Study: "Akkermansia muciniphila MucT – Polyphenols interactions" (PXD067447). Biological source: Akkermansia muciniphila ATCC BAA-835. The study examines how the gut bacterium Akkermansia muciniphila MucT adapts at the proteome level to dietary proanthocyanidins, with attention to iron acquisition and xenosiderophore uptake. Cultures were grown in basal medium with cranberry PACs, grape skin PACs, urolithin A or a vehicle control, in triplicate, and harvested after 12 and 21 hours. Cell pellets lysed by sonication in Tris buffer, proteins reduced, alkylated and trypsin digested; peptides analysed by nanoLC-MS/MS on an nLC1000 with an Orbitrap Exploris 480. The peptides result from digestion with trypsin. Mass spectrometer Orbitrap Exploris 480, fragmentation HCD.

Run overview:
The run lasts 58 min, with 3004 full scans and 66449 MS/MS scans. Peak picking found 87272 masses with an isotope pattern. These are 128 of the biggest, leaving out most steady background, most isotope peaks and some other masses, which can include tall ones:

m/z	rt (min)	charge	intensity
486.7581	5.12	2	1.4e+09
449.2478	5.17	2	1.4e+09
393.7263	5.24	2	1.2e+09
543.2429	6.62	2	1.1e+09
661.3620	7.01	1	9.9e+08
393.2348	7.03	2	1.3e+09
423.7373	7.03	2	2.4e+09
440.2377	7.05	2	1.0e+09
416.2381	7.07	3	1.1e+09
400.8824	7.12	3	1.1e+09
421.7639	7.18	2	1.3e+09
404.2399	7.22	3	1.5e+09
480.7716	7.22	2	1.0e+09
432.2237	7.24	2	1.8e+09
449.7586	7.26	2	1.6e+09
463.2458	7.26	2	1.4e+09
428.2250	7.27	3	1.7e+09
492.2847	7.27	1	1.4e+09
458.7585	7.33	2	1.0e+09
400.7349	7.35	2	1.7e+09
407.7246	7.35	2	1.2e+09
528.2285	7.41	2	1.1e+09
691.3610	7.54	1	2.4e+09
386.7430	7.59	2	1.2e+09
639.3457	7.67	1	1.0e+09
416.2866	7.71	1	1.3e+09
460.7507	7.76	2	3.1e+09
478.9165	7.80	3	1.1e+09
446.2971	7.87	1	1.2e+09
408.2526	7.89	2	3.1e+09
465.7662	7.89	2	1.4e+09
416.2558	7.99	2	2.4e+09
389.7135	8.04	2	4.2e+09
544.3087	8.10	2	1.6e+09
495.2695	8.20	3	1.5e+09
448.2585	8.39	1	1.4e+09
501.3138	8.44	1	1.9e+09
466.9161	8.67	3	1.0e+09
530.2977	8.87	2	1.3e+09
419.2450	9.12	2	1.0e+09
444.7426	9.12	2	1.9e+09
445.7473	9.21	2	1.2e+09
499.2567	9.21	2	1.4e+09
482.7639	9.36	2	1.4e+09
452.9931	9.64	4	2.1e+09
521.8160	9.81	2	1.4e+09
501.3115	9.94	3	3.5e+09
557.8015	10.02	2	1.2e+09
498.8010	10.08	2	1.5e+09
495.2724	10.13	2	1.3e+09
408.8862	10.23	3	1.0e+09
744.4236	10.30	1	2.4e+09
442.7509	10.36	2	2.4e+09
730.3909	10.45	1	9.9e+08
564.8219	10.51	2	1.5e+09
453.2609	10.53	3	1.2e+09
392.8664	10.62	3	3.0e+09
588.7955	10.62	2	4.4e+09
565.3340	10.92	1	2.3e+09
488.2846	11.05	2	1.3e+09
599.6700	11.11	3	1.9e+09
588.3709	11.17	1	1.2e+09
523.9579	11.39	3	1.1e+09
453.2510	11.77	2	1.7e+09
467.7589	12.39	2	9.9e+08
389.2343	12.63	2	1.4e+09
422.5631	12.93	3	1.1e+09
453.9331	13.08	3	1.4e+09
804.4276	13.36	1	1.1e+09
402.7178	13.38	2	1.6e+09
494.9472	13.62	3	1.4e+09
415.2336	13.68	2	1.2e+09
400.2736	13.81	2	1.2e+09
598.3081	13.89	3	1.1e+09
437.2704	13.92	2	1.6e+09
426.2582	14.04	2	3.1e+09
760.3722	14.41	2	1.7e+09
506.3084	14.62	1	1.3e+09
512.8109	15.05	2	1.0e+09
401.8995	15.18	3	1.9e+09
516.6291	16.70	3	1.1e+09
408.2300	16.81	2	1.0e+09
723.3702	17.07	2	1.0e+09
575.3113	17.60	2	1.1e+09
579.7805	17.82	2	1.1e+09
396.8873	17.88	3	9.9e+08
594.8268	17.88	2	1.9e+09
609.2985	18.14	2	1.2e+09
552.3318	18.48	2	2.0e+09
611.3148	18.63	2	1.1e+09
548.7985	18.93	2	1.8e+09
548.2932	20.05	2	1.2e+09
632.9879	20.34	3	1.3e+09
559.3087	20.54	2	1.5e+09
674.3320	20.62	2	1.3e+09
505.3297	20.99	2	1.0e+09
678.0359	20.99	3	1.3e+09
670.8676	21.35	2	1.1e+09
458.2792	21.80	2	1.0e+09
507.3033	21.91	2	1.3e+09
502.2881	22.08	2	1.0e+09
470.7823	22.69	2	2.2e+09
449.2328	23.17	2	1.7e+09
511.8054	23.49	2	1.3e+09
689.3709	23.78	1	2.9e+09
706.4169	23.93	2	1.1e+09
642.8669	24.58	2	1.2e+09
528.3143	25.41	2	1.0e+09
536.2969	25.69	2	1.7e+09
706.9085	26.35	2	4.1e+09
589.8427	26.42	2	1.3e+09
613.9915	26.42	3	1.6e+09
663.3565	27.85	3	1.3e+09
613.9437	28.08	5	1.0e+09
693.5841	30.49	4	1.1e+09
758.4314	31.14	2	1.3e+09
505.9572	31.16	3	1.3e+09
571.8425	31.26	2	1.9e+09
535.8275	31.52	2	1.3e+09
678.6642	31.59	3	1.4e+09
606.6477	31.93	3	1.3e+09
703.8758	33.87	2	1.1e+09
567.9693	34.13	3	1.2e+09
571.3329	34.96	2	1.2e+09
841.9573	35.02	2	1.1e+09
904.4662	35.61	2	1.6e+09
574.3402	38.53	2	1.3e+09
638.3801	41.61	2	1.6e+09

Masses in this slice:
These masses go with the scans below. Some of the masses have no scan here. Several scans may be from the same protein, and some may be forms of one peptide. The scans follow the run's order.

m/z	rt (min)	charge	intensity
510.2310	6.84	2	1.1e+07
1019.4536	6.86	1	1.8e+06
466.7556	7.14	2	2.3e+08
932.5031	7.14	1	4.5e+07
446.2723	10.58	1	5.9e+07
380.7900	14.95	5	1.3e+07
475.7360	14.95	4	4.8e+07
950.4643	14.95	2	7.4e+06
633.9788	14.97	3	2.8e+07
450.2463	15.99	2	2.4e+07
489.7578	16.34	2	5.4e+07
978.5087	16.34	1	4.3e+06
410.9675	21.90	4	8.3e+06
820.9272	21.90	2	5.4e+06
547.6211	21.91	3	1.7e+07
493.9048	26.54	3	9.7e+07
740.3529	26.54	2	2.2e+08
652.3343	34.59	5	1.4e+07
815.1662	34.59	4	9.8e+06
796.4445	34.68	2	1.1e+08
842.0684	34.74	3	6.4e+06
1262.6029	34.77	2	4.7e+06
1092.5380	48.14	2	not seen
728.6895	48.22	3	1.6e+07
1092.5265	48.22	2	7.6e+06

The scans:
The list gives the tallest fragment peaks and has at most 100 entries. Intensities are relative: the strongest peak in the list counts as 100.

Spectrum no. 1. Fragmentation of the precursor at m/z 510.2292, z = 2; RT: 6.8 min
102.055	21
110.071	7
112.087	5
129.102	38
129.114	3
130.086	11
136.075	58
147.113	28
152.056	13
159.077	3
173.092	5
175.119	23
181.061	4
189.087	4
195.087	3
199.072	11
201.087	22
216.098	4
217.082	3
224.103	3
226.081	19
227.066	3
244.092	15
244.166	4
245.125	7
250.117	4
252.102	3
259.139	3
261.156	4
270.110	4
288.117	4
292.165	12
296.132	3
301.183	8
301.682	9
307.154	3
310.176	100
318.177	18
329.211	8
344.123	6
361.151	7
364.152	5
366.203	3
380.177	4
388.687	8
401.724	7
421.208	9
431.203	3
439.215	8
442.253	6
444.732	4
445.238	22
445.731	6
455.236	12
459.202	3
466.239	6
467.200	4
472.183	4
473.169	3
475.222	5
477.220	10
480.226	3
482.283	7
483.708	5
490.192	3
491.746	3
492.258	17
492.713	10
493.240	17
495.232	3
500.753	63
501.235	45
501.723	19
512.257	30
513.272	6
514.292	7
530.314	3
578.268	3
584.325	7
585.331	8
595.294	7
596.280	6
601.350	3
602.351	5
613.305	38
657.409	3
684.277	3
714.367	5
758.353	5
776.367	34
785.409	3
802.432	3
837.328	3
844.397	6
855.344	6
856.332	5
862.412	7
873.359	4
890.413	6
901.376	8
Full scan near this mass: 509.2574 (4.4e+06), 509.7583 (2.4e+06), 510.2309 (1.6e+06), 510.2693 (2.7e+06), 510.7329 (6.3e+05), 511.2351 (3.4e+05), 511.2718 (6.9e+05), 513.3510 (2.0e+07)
Peak assignments: 147.11 = y1 | 261.16 = y2 | 318.18 = y3 | 455.24 = y4 | 512.26 = y5 | 613.31 = y6 | 307.15 = y6++ | 776.37 = y7 | 388.69 = y7++ | 890.41 = y8 | 244.09 = b2 | 129.10 = y1-H2O | 130.09 = y1-NH3 | 495.23 = y5-NH3 | 595.29 = y6-H2O | 596.28 = y6-NH3 | 758.35 = y7-H2O | 380.18 = y7-NH3++ | 226.08 = b2-H2O | 227.07 = b2-NH3 | 490.19 = b4-H2O | 684.28 = b6-H2O | 855.34 = b8-H2O | 102.06 = a1 | 216.10 = a2 | 159.08 = int. TG | 195.09 = int. GH | 459.20 = int. YTGH | 110.07 = immonium H | 136.08 = immonium Y
Proposed sequence: ENYTGHGNK (firm, 99%)

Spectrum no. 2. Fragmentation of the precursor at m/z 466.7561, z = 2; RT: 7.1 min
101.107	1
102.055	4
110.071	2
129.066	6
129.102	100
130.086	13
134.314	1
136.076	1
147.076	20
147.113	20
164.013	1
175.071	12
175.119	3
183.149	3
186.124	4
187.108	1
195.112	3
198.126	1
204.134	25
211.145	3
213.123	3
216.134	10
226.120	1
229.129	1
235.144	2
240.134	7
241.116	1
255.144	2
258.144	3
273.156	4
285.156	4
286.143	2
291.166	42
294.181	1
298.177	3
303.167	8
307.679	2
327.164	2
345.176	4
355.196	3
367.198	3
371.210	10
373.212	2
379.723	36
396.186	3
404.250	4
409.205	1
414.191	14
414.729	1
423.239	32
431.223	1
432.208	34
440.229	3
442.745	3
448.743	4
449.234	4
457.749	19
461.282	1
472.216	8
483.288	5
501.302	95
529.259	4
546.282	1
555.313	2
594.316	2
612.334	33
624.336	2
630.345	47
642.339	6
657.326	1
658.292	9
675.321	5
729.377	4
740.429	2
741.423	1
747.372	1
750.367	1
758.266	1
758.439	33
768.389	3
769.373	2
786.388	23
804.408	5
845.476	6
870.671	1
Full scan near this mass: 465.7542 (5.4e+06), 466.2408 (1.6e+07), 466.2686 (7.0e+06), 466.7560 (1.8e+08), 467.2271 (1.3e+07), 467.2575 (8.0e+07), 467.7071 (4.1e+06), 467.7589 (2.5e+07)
Peak assignments: 147.11 = y1 | 204.13 = y2 | 291.17 = y3 | 404.25 = y4 | 501.30 = y5 | 630.35 = y6 | 758.44 = y7 | 379.72 = y7++ | 845.48 = y8 | 423.24 = y8++ | 175.07 = b2 | 303.17 = b3 | 432.21 = b4 | 529.26 = b5 | 642.34 = b6 | 729.38 = b7 | 129.10 = y1-H2O | 130.09 = y1-NH3 | 186.12 = y2-H2O | 187.11 = y2-NH3 | 273.16 = y3-H2O | 483.29 = y5-H2O | 612.33 = y6-H2O | 740.43 = y7-H2O | 371.21 = y7-NH3++ | 414.73 = y8-NH3++ | 285.16 = b3-H2O | 624.34 = b6-H2O | 768.39 = b8-H2O | 769.37 = b8-NH3 | 147.08 = a2 | 457.75 = precursor-H2O++ | 183.15 = int. PI-CO | 211.15 = int. PI | 216.13 = int. SK | 240.13 = int. KE-H2O | 258.14 = int. KE | 298.18 = int. PIS | 327.16 = int. SKE-H2O | 345.18 = int. SKE | 355.20 = int. KEP | 101.11 = immonium K | 102.06 = immonium E
Proposed sequence: SSKEPISGK (firm, 99%)

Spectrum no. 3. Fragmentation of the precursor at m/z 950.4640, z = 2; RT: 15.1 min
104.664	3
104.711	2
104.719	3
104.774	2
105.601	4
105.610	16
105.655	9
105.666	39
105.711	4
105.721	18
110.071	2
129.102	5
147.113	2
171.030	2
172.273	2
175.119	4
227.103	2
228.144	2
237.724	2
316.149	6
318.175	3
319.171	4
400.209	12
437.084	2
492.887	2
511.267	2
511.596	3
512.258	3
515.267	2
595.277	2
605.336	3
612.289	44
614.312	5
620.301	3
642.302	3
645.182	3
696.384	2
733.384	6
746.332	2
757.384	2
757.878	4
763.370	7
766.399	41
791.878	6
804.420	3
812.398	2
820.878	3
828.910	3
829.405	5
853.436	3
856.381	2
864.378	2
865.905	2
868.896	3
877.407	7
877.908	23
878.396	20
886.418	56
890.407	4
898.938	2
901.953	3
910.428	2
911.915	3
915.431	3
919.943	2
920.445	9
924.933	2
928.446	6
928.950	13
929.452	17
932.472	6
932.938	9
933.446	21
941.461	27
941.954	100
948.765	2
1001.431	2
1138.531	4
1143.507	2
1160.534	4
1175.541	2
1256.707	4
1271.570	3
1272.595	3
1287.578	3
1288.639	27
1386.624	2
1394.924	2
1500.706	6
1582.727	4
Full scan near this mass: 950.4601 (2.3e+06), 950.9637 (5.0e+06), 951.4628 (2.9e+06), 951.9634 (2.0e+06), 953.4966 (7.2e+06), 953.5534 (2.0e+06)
Against scan 1, the neutral mass is about 880.47 Da heavier. The peaks in common include scan 1's y1, y3, y5 and y8. Moved by the same mass, divided by the ion's charge: that scan's y7++ to 828.91 (y14++ here).
Peak assignments: 147.11 = y1 | 318.18 = y3 | 512.26 = y5 | 890.41 = y8 | 1175.54 = y10 | 1288.64 = y11 | 1500.71 = y13 | 828.91 = y14++ | 400.21 = b3 | 612.29 = b5 | 1582.73 = b13 | 791.88 = b13++ | 877.41 = b15++ | 129.10 = y1-H2O | 1001.43 = y9-H2O | 1386.62 = y12-NH3 | 868.90 = b15-NH3++ | 941.46 = precursor-H2O++ | 941.95 = precursor-NH3++ | 110.07 = immonium H | 829.41 = y14++ isotope
Proposed sequence: WGRPDLRENYTGHGNK (firm, 99%)

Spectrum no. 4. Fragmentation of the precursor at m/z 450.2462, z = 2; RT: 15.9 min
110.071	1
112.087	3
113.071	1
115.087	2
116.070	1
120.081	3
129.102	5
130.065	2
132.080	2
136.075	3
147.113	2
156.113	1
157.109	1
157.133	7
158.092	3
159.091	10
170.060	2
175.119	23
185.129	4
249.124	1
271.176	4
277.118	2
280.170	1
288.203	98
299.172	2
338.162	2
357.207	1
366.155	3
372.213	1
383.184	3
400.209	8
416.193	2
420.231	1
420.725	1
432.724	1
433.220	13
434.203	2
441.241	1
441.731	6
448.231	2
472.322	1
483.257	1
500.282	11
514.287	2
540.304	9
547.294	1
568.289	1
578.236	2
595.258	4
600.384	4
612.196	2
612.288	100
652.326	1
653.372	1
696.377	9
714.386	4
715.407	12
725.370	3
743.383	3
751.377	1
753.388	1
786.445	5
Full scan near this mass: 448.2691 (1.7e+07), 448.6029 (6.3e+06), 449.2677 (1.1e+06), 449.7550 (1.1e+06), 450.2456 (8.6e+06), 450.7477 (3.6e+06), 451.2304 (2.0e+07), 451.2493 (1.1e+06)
Against scan 3, the neutral mass is about 1000.44 Da lighter. The peaks in common include scan 3's b3 and b5. Shifted by that mass: that scan's y11 to 288.20 (y2 here), y13 to 500.28 (y4 here).
Peak assignments: 175.12 = y1 | 288.20 = y2 | 500.28 = y4 | 357.21 = y6++ | 400.21 = b3 | 612.29 = b5 | 725.37 = b6 | 157.11 = y1-H2O | 158.09 = y1-NH3 | 271.18 = y2-NH3 | 483.26 = y4-NH3 | 696.38 = y6-NH3 | 383.18 = b3-NH3 | 595.26 = b5-NH3 | 372.21 = a3 | 441.24 = precursor-H2O++ | 441.73 = precursor-NH3++ | 112.09 = immonium R-NH3 | 159.09 = immonium W
Proposed sequence: WGRPDLR (good, 90%)
Probably mixed in: LADGAVVVR (2+, m/z 450.27): 185.13 = b2 | 472.32 = y4 | 600.38 = y6 | 715.41 = y7 | 786.45 = y8

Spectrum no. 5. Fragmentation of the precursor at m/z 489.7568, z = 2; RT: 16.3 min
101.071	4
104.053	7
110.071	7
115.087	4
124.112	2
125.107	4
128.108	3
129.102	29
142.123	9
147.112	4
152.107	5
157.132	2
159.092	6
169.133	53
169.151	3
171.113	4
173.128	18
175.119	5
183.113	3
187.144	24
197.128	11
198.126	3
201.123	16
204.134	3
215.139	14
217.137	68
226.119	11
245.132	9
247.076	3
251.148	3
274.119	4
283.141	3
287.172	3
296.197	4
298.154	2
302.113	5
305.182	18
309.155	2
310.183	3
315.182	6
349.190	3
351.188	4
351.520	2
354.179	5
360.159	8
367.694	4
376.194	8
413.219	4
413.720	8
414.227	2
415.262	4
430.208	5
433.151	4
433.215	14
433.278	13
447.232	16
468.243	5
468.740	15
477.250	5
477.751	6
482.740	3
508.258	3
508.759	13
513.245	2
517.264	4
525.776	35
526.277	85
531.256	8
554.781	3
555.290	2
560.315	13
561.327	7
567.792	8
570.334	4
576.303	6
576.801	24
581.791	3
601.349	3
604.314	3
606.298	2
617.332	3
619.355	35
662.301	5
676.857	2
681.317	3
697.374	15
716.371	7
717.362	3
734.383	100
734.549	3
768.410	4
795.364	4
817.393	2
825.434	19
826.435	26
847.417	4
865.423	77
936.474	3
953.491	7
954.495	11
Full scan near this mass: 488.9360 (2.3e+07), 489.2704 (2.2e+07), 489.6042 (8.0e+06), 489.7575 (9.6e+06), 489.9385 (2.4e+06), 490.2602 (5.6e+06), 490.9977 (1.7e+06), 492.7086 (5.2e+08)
Peak assignments: 147.11 = y1 | 204.13 = y2 | 305.18 = y3 | 433.28 = y4 | 619.36 = y5 | 310.18 = y5++ | 734.38 = y6 | 367.69 = y6++ | 865.42 = y7 | 433.22 = y7++ | 245.13 = b2 | 360.16 = b3 | 129.10 = y1-H2O | 287.17 = y3-H2O | 415.26 = y4-H2O | 601.35 = y5-H2O | 716.37 = y6-H2O | 717.36 = y6-NH3 | 847.42 = y7-H2O | 217.14 = a2 | 430.21 = int. DWK | 433.15 = int. MDW | 531.26 = int. DWKT | 104.05 = immonium M | 159.09 = immonium W
Proposed sequence: IMDWKTGK (firm, 99%)
Probably mixed in: LTVTPQGAHLASGGR (3+, m/z 488.94): 175.12 = y1 | 215.14 = b2 | 376.19 = y4 | 447.23 = y5 | 560.32 = y6 | 697.37 = y7 | 768.41 = y8 | 825.43 = y9 | 953.49 = y10

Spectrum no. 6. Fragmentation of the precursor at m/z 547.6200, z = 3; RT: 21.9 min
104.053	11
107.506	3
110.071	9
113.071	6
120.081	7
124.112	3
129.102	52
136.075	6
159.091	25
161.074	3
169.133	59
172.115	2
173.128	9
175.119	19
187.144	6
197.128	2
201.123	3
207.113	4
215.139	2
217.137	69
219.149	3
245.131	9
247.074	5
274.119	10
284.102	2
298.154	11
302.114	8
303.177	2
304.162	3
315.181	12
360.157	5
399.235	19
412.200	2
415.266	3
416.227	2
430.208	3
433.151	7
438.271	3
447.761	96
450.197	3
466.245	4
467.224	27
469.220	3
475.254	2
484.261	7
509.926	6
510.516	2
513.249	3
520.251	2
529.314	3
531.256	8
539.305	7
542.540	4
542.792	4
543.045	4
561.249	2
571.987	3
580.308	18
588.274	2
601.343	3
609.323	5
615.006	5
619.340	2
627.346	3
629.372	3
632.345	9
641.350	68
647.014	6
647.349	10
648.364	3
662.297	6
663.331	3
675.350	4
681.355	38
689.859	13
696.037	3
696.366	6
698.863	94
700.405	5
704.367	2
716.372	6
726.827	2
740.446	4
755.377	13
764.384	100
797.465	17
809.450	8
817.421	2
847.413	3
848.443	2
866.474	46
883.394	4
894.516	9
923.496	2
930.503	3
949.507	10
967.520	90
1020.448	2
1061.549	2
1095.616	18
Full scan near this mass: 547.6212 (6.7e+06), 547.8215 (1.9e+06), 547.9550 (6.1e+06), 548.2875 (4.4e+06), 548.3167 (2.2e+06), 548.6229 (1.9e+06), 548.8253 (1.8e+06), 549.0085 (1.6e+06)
Relative to scan 5, the neutral mass is about 662.34 Da heavier. Recurring here: scan 5's b2 and b3. Shifted by that mass, divided by the ion's charge: scan 5's y1 to 809.45 (y6 here), y2 to 866.47 (y7 here), y3 to 967.52 (y8 here), y4 to 1095.62 (y9 here), y5++ to 641.35 (y10++ here).
Peak assignments: 175.12 = y1 | 304.16 = y2 | 467.22 = y3 | 580.31 = y4 | 681.36 = y5 | 809.45 = y6 | 866.47 = y7 | 967.52 = y8 | 484.26 = y8++ | 1095.62 = y9 | 641.35 = y10++ | 698.86 = y11++ | 466.25 = y11+++ | 764.38 = y12++ | 509.93 = y12+++ | 245.13 = b2 | 360.16 = b3 | 1061.55 = b9 | 450.20 = y3-NH3 | 949.51 = y8-H2O | 475.25 = y8-H2O++ | 539.31 = y9-H2O++ | 632.35 = y10-H2O++ | 689.86 = y11-H2O++ | 755.38 = y12-H2O++ | 217.14 = a2 | 187.14 = int. TI-CO | 197.13 = int. TI-H2O | 215.14 = int. TI | 247.07 = int. MD | 274.12 = int. DW-CO | 302.11 = int. DW | 315.18 = int. WK | 415.27 = int. KTGK | 416.23 = int. WKT | 430.21 = int. DWK | 433.15 = int. MDW | 531.26 = int. DWKT | 561.25 = int. MDWK | 104.05 = immonium M | 136.08 = immonium Y | 159.09 = immonium W
Proposed sequence: IMDWKTGKTIYER (firm, 99%)
Probably mixed in: SLPPAAVNGIR (2+, m/z 547.82): 201.12 = b2 | 629.37 = y6 | 700.41 = y7 | 797.47 = y8 | 894.52 = y9

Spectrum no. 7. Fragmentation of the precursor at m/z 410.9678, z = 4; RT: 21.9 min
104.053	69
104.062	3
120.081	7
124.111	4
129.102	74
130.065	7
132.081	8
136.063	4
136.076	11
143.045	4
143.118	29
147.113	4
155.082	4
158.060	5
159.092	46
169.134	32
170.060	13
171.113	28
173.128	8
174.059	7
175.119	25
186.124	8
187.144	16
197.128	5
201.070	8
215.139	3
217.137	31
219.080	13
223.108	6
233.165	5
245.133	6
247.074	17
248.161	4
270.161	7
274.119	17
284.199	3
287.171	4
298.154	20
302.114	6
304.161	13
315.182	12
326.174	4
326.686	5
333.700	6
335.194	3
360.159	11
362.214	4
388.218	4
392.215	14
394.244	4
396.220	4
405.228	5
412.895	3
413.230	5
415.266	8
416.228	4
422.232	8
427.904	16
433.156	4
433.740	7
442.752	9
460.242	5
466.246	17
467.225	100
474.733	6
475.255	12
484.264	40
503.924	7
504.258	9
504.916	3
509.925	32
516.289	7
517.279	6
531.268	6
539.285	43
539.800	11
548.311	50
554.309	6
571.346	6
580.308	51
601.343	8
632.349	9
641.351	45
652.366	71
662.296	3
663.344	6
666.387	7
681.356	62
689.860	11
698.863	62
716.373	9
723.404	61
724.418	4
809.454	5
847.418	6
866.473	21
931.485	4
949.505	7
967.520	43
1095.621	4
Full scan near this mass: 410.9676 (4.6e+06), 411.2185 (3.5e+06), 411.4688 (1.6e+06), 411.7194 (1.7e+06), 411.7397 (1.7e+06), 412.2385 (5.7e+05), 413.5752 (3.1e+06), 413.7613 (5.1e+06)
The same neutral mass as scan 6, at another charge and at about the same time. Recurring here: that scan's y7, y8, y8++, y9, y10++, y11++, y11+++ and y12+++.
Peak assignments: 175.12 = y1 | 304.16 = y2 | 467.23 = y3 | 580.31 = y4 | 681.36 = y5 | 809.45 = y6 | 405.23 = y6++ | 866.47 = y7 | 433.74 = y7++ | 967.52 = y8 | 484.26 = y8++ | 1095.62 = y9 | 548.31 = y9++ | 641.35 = y10++ | 427.90 = y10+++ | 698.86 = y11++ | 466.25 = y11+++ | 509.93 = y12+++ | 245.13 = b2 | 360.16 = b3 | 392.22 = b10+++ | 663.34 = y5-H2O | 396.22 = y6-H2O++ | 949.51 = y8-H2O | 475.26 = y8-H2O++ | 539.80 = y9-NH3++ | 632.35 = y10-H2O++ | 689.86 = y11-H2O++ | 217.14 = a2 | 186.12 = int. GK | 187.14 = int. TI-CO | 197.13 = int. TI-H2O | 215.14 = int. TI | 219.08 = int. MD-CO | 247.07 = int. MD | 274.12 = int. DW-CO | 287.17 = int. KTG | 302.11 = int. DW | 315.18 = int. WK | 388.22 = int. TGKT | 415.27 = int. KTGK | 416.23 = int. WKT | 433.16 = int. MDW | 104.05 = immonium M | 136.08 = immonium Y | 159.09 = immonium W
Proposed sequence: IMDWKTGKTIYER (firm, 99%)

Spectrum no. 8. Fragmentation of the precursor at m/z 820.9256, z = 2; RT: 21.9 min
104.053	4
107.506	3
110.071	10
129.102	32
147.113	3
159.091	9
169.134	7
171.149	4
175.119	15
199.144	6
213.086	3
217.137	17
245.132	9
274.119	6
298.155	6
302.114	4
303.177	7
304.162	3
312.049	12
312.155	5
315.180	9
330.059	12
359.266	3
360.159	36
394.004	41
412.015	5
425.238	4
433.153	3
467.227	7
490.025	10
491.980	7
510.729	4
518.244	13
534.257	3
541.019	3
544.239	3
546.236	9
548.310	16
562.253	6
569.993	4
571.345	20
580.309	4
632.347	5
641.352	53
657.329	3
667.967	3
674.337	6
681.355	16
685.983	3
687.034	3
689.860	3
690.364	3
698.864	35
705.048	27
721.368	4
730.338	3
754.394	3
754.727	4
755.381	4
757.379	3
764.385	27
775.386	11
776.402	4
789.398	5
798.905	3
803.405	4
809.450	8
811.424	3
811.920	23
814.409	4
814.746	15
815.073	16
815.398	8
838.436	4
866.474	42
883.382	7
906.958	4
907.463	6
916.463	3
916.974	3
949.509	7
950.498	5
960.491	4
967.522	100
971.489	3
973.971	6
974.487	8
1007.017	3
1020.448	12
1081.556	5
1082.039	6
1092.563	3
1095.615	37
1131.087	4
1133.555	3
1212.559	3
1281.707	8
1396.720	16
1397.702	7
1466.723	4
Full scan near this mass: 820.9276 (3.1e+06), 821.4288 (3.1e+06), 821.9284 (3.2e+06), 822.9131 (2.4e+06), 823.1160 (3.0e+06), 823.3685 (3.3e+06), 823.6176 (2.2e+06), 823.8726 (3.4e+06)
Same neutral mass as scan 6, in a different charge state and at about the same time. Recurring here: scan 6's y5, y6, y7, y8, y9, y10++, y11++ and y12++.
Peak assignments: 175.12 = y1 | 304.16 = y2 | 467.23 = y3 | 580.31 = y4 | 681.36 = y5 | 809.45 = y6 | 866.47 = y7 | 967.52 = y8 | 1095.62 = y9 | 548.31 = y9++ | 641.35 = y10++ | 1396.72 = y11 | 698.86 = y11++ | 764.39 = y12++ | 245.13 = b2 | 360.16 = b3 | 546.24 = b4 | 674.34 = b5 | 775.39 = b6 | 960.49 = b8 | 1466.72 = b12 | 949.51 = y8-H2O | 950.50 = y8-NH3 | 632.35 = y10-H2O++ | 689.86 = y11-H2O++ | 755.38 = y12-H2O++ | 217.14 = a2 | 518.24 = a4 | 811.92 = precursor-H2O++ | 274.12 = int. DW-CO | 302.11 = int. DW | 315.18 = int. WK | 433.15 = int. MDW | 104.05 = immonium M | 159.09 = immonium W | 690.36 = y11-H2O++ isotope
Proposed sequence: IMDWKTGKTIYER (firm, 99%)

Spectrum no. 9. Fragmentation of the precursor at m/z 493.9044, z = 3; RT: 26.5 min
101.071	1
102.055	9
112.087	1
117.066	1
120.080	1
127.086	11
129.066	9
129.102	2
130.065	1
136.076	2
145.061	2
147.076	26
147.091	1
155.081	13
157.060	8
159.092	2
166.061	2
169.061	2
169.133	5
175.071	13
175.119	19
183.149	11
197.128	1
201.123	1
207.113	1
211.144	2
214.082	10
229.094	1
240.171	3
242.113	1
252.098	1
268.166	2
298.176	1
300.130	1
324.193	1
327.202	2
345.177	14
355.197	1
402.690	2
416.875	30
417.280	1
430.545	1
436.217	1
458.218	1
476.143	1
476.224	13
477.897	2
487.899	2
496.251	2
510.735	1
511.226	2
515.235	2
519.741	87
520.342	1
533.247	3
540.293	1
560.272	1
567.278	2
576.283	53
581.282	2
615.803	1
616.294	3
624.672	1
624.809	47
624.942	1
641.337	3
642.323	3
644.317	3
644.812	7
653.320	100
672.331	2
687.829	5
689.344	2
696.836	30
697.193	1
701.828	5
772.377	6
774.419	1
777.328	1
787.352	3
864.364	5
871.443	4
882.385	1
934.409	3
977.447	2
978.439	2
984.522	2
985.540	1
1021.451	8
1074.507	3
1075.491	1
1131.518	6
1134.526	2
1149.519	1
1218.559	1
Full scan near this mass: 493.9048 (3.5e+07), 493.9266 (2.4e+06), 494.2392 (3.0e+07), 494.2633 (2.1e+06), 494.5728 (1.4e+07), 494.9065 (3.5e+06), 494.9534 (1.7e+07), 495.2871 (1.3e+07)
Peak assignments: 175.12 = y1 | 476.22 = y3 | 533.25 = y4 | 689.34 = y5 | 345.18 = y5++ | 402.69 = y6++ | 519.74 = y8++ | 576.28 = y9++ | 624.81 = y10++ | 416.88 = y10+++ | 653.32 = y11++ | 696.84 = y12++ | 175.07 = b2 | 458.22 = y3-H2O | 515.24 = y4-H2O | 787.35 = y6-NH3 | 934.41 = y7-NH3 | 1021.45 = y8-NH3 | 510.74 = y8-H2O++ | 511.23 = y8-NH3++ | 1134.53 = y9-NH3 | 567.28 = y9-H2O++ | 615.80 = y10-H2O++ | 616.29 = y10-NH3++ | 644.32 = y11-H2O++ | 644.81 = y11-NH3++ | 687.83 = y12-H2O++ | 157.06 = b2-H2O | 214.08 = b3-H2O | 147.08 = a2 | 487.90 = precursor-H2O+++ | 117.07 = int. SG-CO | 127.09 = int. GP-CO | 145.06 = int. SG | 155.08 = int. GP | 183.15 = int. PI-CO | 201.12 = int. IS | 211.14 = int. PI | 242.11 = int. SGP | 268.17 = int. GPI | 298.18 = int. PIS | 355.20 = int. SGPI | 560.27 = int. PISFD | 112.09 = immonium R-NH3 | 120.08 = immonium F | 159.09 = immonium W
Proposed sequence: SSGPISFDRGWDR (firm, 99%)

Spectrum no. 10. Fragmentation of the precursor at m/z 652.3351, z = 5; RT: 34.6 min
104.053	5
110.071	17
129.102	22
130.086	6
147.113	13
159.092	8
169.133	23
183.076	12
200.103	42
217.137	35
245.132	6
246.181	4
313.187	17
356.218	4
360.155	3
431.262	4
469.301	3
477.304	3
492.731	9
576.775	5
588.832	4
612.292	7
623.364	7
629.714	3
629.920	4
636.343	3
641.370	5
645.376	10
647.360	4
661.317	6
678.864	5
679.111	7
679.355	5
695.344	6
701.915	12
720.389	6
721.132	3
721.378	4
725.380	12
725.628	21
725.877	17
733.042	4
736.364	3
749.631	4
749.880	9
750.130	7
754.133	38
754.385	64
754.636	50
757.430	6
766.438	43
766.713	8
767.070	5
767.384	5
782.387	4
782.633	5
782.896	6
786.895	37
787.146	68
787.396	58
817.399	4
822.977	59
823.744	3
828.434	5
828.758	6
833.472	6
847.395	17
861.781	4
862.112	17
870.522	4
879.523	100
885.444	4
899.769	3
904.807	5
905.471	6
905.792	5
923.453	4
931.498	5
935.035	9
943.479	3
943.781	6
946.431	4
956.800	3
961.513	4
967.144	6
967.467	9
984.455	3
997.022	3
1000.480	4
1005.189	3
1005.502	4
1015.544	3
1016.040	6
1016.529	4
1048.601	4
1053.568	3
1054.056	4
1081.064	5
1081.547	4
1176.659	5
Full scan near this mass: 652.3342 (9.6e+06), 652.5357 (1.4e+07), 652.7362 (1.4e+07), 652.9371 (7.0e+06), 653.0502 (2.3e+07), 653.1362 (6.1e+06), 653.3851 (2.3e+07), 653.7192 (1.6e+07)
Compared with scan 7, this peptide measures about 1616.80 Da heavier. The peaks in common include that scan's b2 and b3. Moved by the same mass, divided by the ion's charge: scan 7's y11+++ to 1005.19 (y26+++ here).
Peak assignments: 147.11 = y1 | 246.18 = y2 | 431.26 = y4 | 661.32 = y6 | 847.40 = y7 | 984.46 = y8 | 492.73 = y8++ | 576.78 = y10++ | 612.29 = y11++ | 695.34 = y18+++ | 733.04 = y19+++ | 766.71 = y20+++ | 828.43 = y22+++ | 862.11 = y23+++ | 1005.19 = y26+++ | 629.71 = y27^5 | 245.13 = b2 | 360.16 = b3 | 1053.57 = b18++ | 129.10 = y1-H2O | 130.09 = y1-NH3 | 943.48 = b8-NH3 | 217.14 = a2 | 104.05 = immonium M | 110.07 = immonium H | 159.09 = immonium W | 629.92 = y27^5 isotope
Proposed sequence: IMDWKTGKTIYERLGLEAPAHWDDNAVK (firm, 99%)
Probably mixed in: AQLIELIQSKLGADTTKK (3+, m/z 653.05): 200.10 = b2 | 313.19 = b3 | 477.30 = y4 | 720.39 = y7 | 833.47 = y8 | 1048.60 = y10 | 1176.66 = y11

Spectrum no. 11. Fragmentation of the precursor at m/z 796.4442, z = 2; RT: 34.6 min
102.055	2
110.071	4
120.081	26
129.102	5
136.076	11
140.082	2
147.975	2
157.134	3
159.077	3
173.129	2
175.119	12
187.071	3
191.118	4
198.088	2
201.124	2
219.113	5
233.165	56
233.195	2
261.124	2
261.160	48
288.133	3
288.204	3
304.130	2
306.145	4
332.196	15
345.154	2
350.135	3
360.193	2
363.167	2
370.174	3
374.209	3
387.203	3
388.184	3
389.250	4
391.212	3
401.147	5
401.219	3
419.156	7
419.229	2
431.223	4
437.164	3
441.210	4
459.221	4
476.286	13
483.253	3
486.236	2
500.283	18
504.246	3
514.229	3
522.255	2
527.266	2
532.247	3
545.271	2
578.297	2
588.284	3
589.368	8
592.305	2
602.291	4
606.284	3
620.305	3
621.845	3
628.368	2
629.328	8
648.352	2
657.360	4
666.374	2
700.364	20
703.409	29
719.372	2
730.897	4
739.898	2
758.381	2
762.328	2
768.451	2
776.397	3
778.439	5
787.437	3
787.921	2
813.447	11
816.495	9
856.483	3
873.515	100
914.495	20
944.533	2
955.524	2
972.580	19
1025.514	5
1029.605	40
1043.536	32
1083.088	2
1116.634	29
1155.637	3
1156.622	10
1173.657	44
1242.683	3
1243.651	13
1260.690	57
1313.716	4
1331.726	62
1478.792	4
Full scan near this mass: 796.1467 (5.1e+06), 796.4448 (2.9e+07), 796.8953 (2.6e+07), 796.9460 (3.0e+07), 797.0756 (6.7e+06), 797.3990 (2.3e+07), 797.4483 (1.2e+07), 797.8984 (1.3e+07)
Peak assignments: 175.12 = y1 | 288.20 = y2 | 389.25 = y3 | 476.29 = y4 | 589.37 = y5 | 703.41 = y6 | 816.50 = y7 | 873.52 = y8 | 972.58 = y9 | 1029.61 = y10 | 1116.63 = y11 | 1173.66 = y12 | 1260.69 = y13 | 1331.73 = y14 | 666.37 = y14++ | 1478.79 = y15 | 739.90 = y15++ | 261.16 = b2 | 332.20 = b3 | 419.23 = b4 | 620.31 = b7 | 719.37 = b8 | 776.40 = b9 | 856.48 = y8-NH3 | 1155.64 = y12-H2O | 1156.62 = y12-NH3 | 1242.68 = y13-H2O | 1243.65 = y13-NH3 | 621.85 = y13-H2O++ | 1313.72 = y14-H2O | 657.36 = y14-H2O++ | 730.90 = y15-H2O++ | 401.22 = b4-H2O | 545.27 = b6-H2O | 602.29 = b7-H2O | 758.38 = b9-H2O | 233.17 = a2 | 592.31 = a7 | 787.44 = precursor-H2O++ | 787.92 = precursor-NH3++ | 159.08 = int. AS | 173.13 = int. LS-CO | 191.12 = int. FA-CO | 201.12 = int. LS | 219.11 = int. FA | 288.13 = int. FAS-H2O | 306.15 = int. FAS | 363.17 = int. FASG | 120.08 = immonium F
Proposed sequence: IFASGSGVGINLSTLR (firm, 99%)
Probably mixed in: EGYSIETLAEPLDR (2+, m/z 796.89): 187.07 = b2 | 350.14 = b3 | 437.16 = b4 | 500.28 = y4 | 629.33 = y5 | 700.36 = y6 | 813.45 = y7 | 914.50 = y8 | 1043.54 = y9

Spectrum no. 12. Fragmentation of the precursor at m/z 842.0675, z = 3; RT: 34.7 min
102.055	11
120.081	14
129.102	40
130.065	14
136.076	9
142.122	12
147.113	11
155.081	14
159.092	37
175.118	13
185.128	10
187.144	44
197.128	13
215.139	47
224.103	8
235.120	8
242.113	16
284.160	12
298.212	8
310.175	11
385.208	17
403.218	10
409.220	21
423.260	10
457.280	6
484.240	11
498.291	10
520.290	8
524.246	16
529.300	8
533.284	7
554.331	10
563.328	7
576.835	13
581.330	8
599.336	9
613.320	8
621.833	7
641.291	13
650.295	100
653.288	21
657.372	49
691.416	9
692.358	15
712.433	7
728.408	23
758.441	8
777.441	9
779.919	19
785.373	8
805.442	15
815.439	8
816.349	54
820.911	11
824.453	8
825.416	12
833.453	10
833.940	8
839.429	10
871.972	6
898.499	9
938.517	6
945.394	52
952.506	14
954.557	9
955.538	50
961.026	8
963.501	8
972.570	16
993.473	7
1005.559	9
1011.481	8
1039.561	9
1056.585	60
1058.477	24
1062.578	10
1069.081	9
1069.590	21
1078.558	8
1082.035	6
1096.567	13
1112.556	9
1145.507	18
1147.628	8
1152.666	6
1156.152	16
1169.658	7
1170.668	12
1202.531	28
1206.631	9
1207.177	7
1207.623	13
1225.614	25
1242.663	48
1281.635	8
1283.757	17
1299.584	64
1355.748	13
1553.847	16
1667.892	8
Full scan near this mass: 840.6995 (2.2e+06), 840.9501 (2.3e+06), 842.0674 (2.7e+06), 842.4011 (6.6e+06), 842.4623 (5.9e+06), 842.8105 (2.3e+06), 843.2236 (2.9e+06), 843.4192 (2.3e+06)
Peak assignments: 175.12 = y1 | 409.22 = y3 | 524.25 = y4 | 653.29 = y5 | 816.35 = y6 | 945.39 = y7 | 1058.48 = y8 | 1145.51 = y9 | 1202.53 = y10 | 1299.58 = y11 | 650.30 = y11++ | 215.14 = b2 | 529.30 = b5 | 692.36 = b6 | 805.44 = b7 | 952.51 = b8 | 1096.57 = b10 | 1225.61 = b11 | 641.29 = y11-H2O++ | 197.13 = b2-H2O | 1078.56 = b10-H2O | 187.14 = a2 | 155.08 = int. PG | 224.10 = int. PGS-H2O | 242.11 = int. PGS | 484.24 = int. PGSLE | 102.06 = immonium E | 120.08 = immonium F | 136.08 = immonium Y
Proposed sequence: ITADKYLFGSEPGSLEYEDSFR (firm, 99%)
Probably mixed in: ITSTLTLKNPTLWTLNAPHLYK (3+, m/z 842.47): 147.11 = y1 | 310.18 = y2 | 403.22 = b4 | 423.26 = y3 | 657.37 = y5 | 728.41 = y6 | 955.54 = y8 | 972.57 = b9 | 1056.59 = y9 | 1170.67 = b11 | 1242.66 = y10 | 1283.76 = b12 | 1355.75 = y11 | 1553.85 = y13 | 1667.89 = y14

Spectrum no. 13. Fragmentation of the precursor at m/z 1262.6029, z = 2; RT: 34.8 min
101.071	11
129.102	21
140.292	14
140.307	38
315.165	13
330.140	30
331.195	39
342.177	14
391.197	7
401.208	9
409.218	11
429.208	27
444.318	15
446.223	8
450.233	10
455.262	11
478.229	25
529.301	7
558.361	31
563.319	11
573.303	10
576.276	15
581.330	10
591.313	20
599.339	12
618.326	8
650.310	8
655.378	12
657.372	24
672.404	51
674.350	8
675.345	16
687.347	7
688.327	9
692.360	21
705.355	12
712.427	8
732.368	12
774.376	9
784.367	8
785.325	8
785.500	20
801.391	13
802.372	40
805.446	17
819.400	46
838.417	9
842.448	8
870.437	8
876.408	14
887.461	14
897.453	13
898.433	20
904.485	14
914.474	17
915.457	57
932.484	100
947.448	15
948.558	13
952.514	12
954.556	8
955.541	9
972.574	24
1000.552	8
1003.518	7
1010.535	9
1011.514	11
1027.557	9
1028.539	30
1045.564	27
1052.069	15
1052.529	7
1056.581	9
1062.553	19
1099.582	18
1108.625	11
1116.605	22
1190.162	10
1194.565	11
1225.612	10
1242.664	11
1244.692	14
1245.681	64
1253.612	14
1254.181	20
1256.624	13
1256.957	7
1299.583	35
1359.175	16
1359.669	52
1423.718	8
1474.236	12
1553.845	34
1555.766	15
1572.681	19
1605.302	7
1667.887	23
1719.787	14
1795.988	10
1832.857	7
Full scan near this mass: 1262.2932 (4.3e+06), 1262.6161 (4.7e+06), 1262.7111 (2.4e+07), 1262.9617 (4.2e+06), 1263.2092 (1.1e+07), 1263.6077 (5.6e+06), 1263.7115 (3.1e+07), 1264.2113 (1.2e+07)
The same neutral mass as scan 12, in a different charge state and at about the same time. The peaks in common include that scan's b5, b6, b7, b8, b11, y3 and y11.
Peak assignments: 409.22 = y3 | 1299.58 = y11 | 1572.68 = y14 | 1832.86 = y16 | 401.21 = b4 | 529.30 = b5 | 692.36 = b6 | 805.45 = b7 | 952.51 = b8 | 1225.61 = b11 | 674.35 = b6-H2O | 675.35 = b6-NH3
Proposed sequence: ITADKYLFGSEPGSLEYEDSFR (good, 90%)
Probably mixed in: ITSTLTLKNPTLWTLNAPHLYK (2+, m/z 1263.21): 657.37 = y5 | 842.45 = y7 | 955.54 = y8 | 972.57 = b9 | 1056.58 = y9 | 1242.66 = y10 | 1553.85 = y13 | 1667.89 = y14 | 1795.99 = y15

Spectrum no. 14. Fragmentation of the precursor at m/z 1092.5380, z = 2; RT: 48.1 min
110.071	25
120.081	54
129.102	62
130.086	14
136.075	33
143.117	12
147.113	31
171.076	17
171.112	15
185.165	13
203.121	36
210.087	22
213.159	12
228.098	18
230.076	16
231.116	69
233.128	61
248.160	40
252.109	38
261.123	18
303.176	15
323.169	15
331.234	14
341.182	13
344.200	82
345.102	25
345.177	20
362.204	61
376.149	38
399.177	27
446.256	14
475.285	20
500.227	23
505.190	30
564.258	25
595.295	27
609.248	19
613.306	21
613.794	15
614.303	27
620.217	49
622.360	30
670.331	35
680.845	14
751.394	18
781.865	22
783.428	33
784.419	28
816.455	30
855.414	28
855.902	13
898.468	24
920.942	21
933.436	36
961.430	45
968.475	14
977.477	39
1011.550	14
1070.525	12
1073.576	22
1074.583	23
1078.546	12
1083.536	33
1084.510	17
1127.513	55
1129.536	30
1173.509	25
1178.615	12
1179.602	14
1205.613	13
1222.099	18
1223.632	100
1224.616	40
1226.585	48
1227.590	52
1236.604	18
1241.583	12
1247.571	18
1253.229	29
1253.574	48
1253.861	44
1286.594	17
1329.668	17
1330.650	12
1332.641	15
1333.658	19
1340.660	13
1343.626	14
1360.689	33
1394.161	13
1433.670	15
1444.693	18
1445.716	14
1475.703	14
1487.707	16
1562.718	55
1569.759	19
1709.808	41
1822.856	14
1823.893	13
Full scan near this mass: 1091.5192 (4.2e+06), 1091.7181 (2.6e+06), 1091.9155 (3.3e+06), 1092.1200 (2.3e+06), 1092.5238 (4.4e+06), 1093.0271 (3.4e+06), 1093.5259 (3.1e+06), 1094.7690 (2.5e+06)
Peak assignments: 147.11 = y1 | 248.16 = y2 | 362.20 = y3 | 475.29 = y4 | 622.36 = y5 | 751.39 = y6 | 898.47 = y7 | 1011.55 = y8 | 1223.63 = y10 | 1360.69 = y11 | 680.85 = y11++ | 1475.70 = y12 | 1709.81 = y14 | 855.41 = y14++ | 920.94 = y15++ | 977.48 = y16++ | 231.12 = b2 | 344.20 = b3 | 961.43 = b8 | 1173.51 = b10 | 1286.59 = b11 | 1433.67 = b12 | 1562.72 = b13 | 781.87 = b13++ | 1822.86 = b15 | 129.10 = y1-H2O | 130.09 = y1-NH3 | 345.18 = y3-NH3 | 1205.61 = y10-H2O | 968.48 = y16-H2O++ | 203.12 = a2 | 933.44 = a8 | 1083.54 = precursor-H2O++ | 185.17 = int. VL-CO | 213.16 = int. VL | 110.07 = immonium H | 120.08 = immonium F
Proposed sequence: MVLMFSDHPDIFEFINTK (good, 90%)

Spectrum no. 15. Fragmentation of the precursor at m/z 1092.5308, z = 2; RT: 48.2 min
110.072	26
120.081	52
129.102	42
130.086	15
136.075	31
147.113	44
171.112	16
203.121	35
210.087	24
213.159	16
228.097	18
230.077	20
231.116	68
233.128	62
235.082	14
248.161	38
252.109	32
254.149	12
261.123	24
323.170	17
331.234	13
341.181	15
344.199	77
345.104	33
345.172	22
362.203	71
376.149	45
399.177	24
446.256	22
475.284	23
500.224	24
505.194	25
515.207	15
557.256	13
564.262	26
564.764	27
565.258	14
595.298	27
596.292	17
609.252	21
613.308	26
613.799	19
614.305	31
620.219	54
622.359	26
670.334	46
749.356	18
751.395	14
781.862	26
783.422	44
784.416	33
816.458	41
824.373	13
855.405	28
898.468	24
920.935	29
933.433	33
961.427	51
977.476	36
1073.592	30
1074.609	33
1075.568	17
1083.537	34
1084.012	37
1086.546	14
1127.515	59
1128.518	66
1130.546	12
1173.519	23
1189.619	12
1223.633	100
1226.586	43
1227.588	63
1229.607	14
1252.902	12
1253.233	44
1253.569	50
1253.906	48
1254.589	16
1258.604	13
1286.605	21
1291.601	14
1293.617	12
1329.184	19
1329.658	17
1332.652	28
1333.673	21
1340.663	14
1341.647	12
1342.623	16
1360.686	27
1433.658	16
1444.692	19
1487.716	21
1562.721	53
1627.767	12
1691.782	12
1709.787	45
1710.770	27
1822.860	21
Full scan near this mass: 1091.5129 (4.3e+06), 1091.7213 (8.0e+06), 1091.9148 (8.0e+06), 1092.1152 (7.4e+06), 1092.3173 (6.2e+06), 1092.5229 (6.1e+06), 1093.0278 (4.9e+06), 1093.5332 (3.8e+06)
The same precursor as scan 14 and at about the same time. Shared peaks include that scan's y4, y5, y6, y7, y10, y11, y15++ and y16++.
Peak assignments: 147.11 = y1 | 248.16 = y2 | 362.20 = y3 | 475.28 = y4 | 622.36 = y5 | 751.40 = y6 | 898.47 = y7 | 1223.63 = y10 | 1360.69 = y11 | 920.94 = y15++ | 977.48 = y16++ | 231.12 = b2 | 344.20 = b3 | 824.37 = b7 | 961.43 = b8 | 1173.52 = b10 | 1286.61 = b11 | 1433.66 = b12 | 1562.72 = b13 | 781.86 = b13++ | 1709.79 = b14 | 855.41 = b14++ | 1822.86 = b15 | 129.10 = y1-H2O | 130.09 = y1-NH3 | 345.17 = y3-NH3 | 1691.78 = b14-H2O | 203.12 = a2 | 933.43 = a8 | 1258.60 = a11 | 1083.54 = precursor-H2O++ | 1084.01 = precursor-NH3++ | 749.36 = int. PDIFEF | 110.07 = immonium H | 120.08 = immonium F
Proposed sequence: MVLMFSDHPDIFEFINTK (firm, 99%)

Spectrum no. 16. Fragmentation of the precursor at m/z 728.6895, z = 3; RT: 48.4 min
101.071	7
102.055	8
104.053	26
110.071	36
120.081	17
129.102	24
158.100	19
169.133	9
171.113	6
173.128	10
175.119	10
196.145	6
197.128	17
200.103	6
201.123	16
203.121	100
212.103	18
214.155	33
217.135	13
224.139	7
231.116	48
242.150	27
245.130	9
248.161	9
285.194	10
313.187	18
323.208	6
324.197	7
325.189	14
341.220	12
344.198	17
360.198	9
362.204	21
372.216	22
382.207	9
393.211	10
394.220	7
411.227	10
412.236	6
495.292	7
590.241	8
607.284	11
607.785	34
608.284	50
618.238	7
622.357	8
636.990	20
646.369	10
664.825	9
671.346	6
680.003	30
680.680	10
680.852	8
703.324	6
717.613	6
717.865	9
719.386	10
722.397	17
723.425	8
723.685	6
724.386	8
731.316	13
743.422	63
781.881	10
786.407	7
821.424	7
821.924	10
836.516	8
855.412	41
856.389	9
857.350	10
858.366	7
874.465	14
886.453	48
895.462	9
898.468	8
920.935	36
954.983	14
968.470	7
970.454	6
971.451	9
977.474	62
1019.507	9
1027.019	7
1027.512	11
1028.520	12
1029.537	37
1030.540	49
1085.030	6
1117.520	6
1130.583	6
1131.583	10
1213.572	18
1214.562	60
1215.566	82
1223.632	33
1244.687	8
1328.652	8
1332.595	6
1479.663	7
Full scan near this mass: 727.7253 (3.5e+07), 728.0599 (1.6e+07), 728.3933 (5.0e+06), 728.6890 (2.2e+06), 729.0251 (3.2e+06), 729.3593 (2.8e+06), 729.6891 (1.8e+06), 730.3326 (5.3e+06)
Same neutral mass as scan 15, at another charge and at about the same time. Recurring here: scan 15's b3, y2, y3, y5, y7, y10, y15++ and y16++.
Peak assignments: 248.16 = y2 | 362.20 = y3 | 622.36 = y5 | 898.47 = y7 | 1223.63 = y10 | 680.85 = y11++ | 781.88 = y13++ | 855.41 = y14++ | 920.94 = y15++ | 977.47 = y16++ | 1027.02 = y17++ | 231.12 = b2 | 344.20 = b3 | 129.10 = y1-H2O | 968.47 = y16-H2O++ | 203.12 = a2 | 102.06 = immonium E | 104.05 = immonium M | 110.07 = immonium H | 120.08 = immonium F | 1027.51 = y17++ isotope
Proposed sequence: MVLMFSDHPDIFEFINTK (firm, 99%)

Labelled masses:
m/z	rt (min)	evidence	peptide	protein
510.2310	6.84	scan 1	ENYTGHGNK	Vitamin B12-dependent ribonucleotide reductase (B2UNR7)
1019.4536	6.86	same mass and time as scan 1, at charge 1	ENYTGHGNK	Vitamin B12-dependent ribonucleotide reductase (B2UNR7)
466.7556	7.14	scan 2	SSKEPISGK	Vitamin B12-dependent ribonucleotide reductase (B2UNR7)
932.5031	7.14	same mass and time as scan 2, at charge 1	SSKEPISGK	Vitamin B12-dependent ribonucleotide reductase (B2UNR7)
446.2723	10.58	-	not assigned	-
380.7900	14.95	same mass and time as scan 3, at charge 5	WGRPDLRENYTGHGNK	Vitamin B12-dependent ribonucleotide reductase (B2UNR7)
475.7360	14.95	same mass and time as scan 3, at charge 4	WGRPDLRENYTGHGNK	Vitamin B12-dependent ribonucleotide reductase (B2UNR7)
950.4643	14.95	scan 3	WGRPDLRENYTGHGNK	Vitamin B12-dependent ribonucleotide reductase (B2UNR7)
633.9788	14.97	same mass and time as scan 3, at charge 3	WGRPDLRENYTGHGNK	Vitamin B12-dependent ribonucleotide reductase (B2UNR7)
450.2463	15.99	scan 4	WGRPDLR	Vitamin B12-dependent ribonucleotide reductase (B2UNR7)
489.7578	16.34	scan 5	IMDWKTGK	Vitamin B12-dependent ribonucleotide reductase (B2UNR7)
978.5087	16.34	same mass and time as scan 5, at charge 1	IMDWKTGK	Vitamin B12-dependent ribonucleotide reductase (B2UNR7)
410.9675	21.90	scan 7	IMDWKTGKTIYER	Vitamin B12-dependent ribonucleotide reductase (B2UNR7)
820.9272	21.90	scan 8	IMDWKTGKTIYER	Vitamin B12-dependent ribonucleotide reductase (B2UNR7)
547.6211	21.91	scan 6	IMDWKTGKTIYER	Vitamin B12-dependent ribonucleotide reductase (B2UNR7)
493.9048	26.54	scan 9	SSGPISFDRGWDR	Vitamin B12-dependent ribonucleotide reductase (B2UNR7)
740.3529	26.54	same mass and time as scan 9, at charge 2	SSGPISFDRGWDR	Vitamin B12-dependent ribonucleotide reductase (B2UNR7)
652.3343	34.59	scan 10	IMDWKTGKTIYERLGLEAPAHWDDNAVK	Vitamin B12-dependent ribonucleotide reductase (B2UNR7)
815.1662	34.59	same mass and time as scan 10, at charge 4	IMDWKTGKTIYERLGLEAPAHWDDNAVK	Vitamin B12-dependent ribonucleotide reductase (B2UNR7)
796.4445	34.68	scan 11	IFASGSGVGINLSTLR	Vitamin B12-dependent ribonucleotide reductase (B2UNR7)
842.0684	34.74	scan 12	ITADKYLFGSEPGSLEYEDSFR	Vitamin B12-dependent ribonucleotide reductase (B2UNR7)
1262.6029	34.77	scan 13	ITADKYLFGSEPGSLEYEDSFR	Vitamin B12-dependent ribonucleotide reductase (B2UNR7)
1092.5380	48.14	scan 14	MVLMFSDHPDIFEFINTK	Vitamin B12-dependent ribonucleotide reductase (B2UNR7)
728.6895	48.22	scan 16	MVLMFSDHPDIFEFINTK	Vitamin B12-dependent ribonucleotide reductase (B2UNR7)
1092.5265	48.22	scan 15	MVLMFSDHPDIFEFINTK	Vitamin B12-dependent ribonucleotide reductase (B2UNR7)

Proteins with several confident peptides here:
- Scans 1, 2, 3, 4, 5, 6, 7, 8, 9, 10, 11, 12, 13, 14, 15 and 16: 11 peptides of Vitamin B12-dependent ribonucleotide reductase (Amuc_1970, B2UNR7). These scans cover residues 56-105, 165-180, 230-254, 257-269 and 286-303 of its 1180 residues.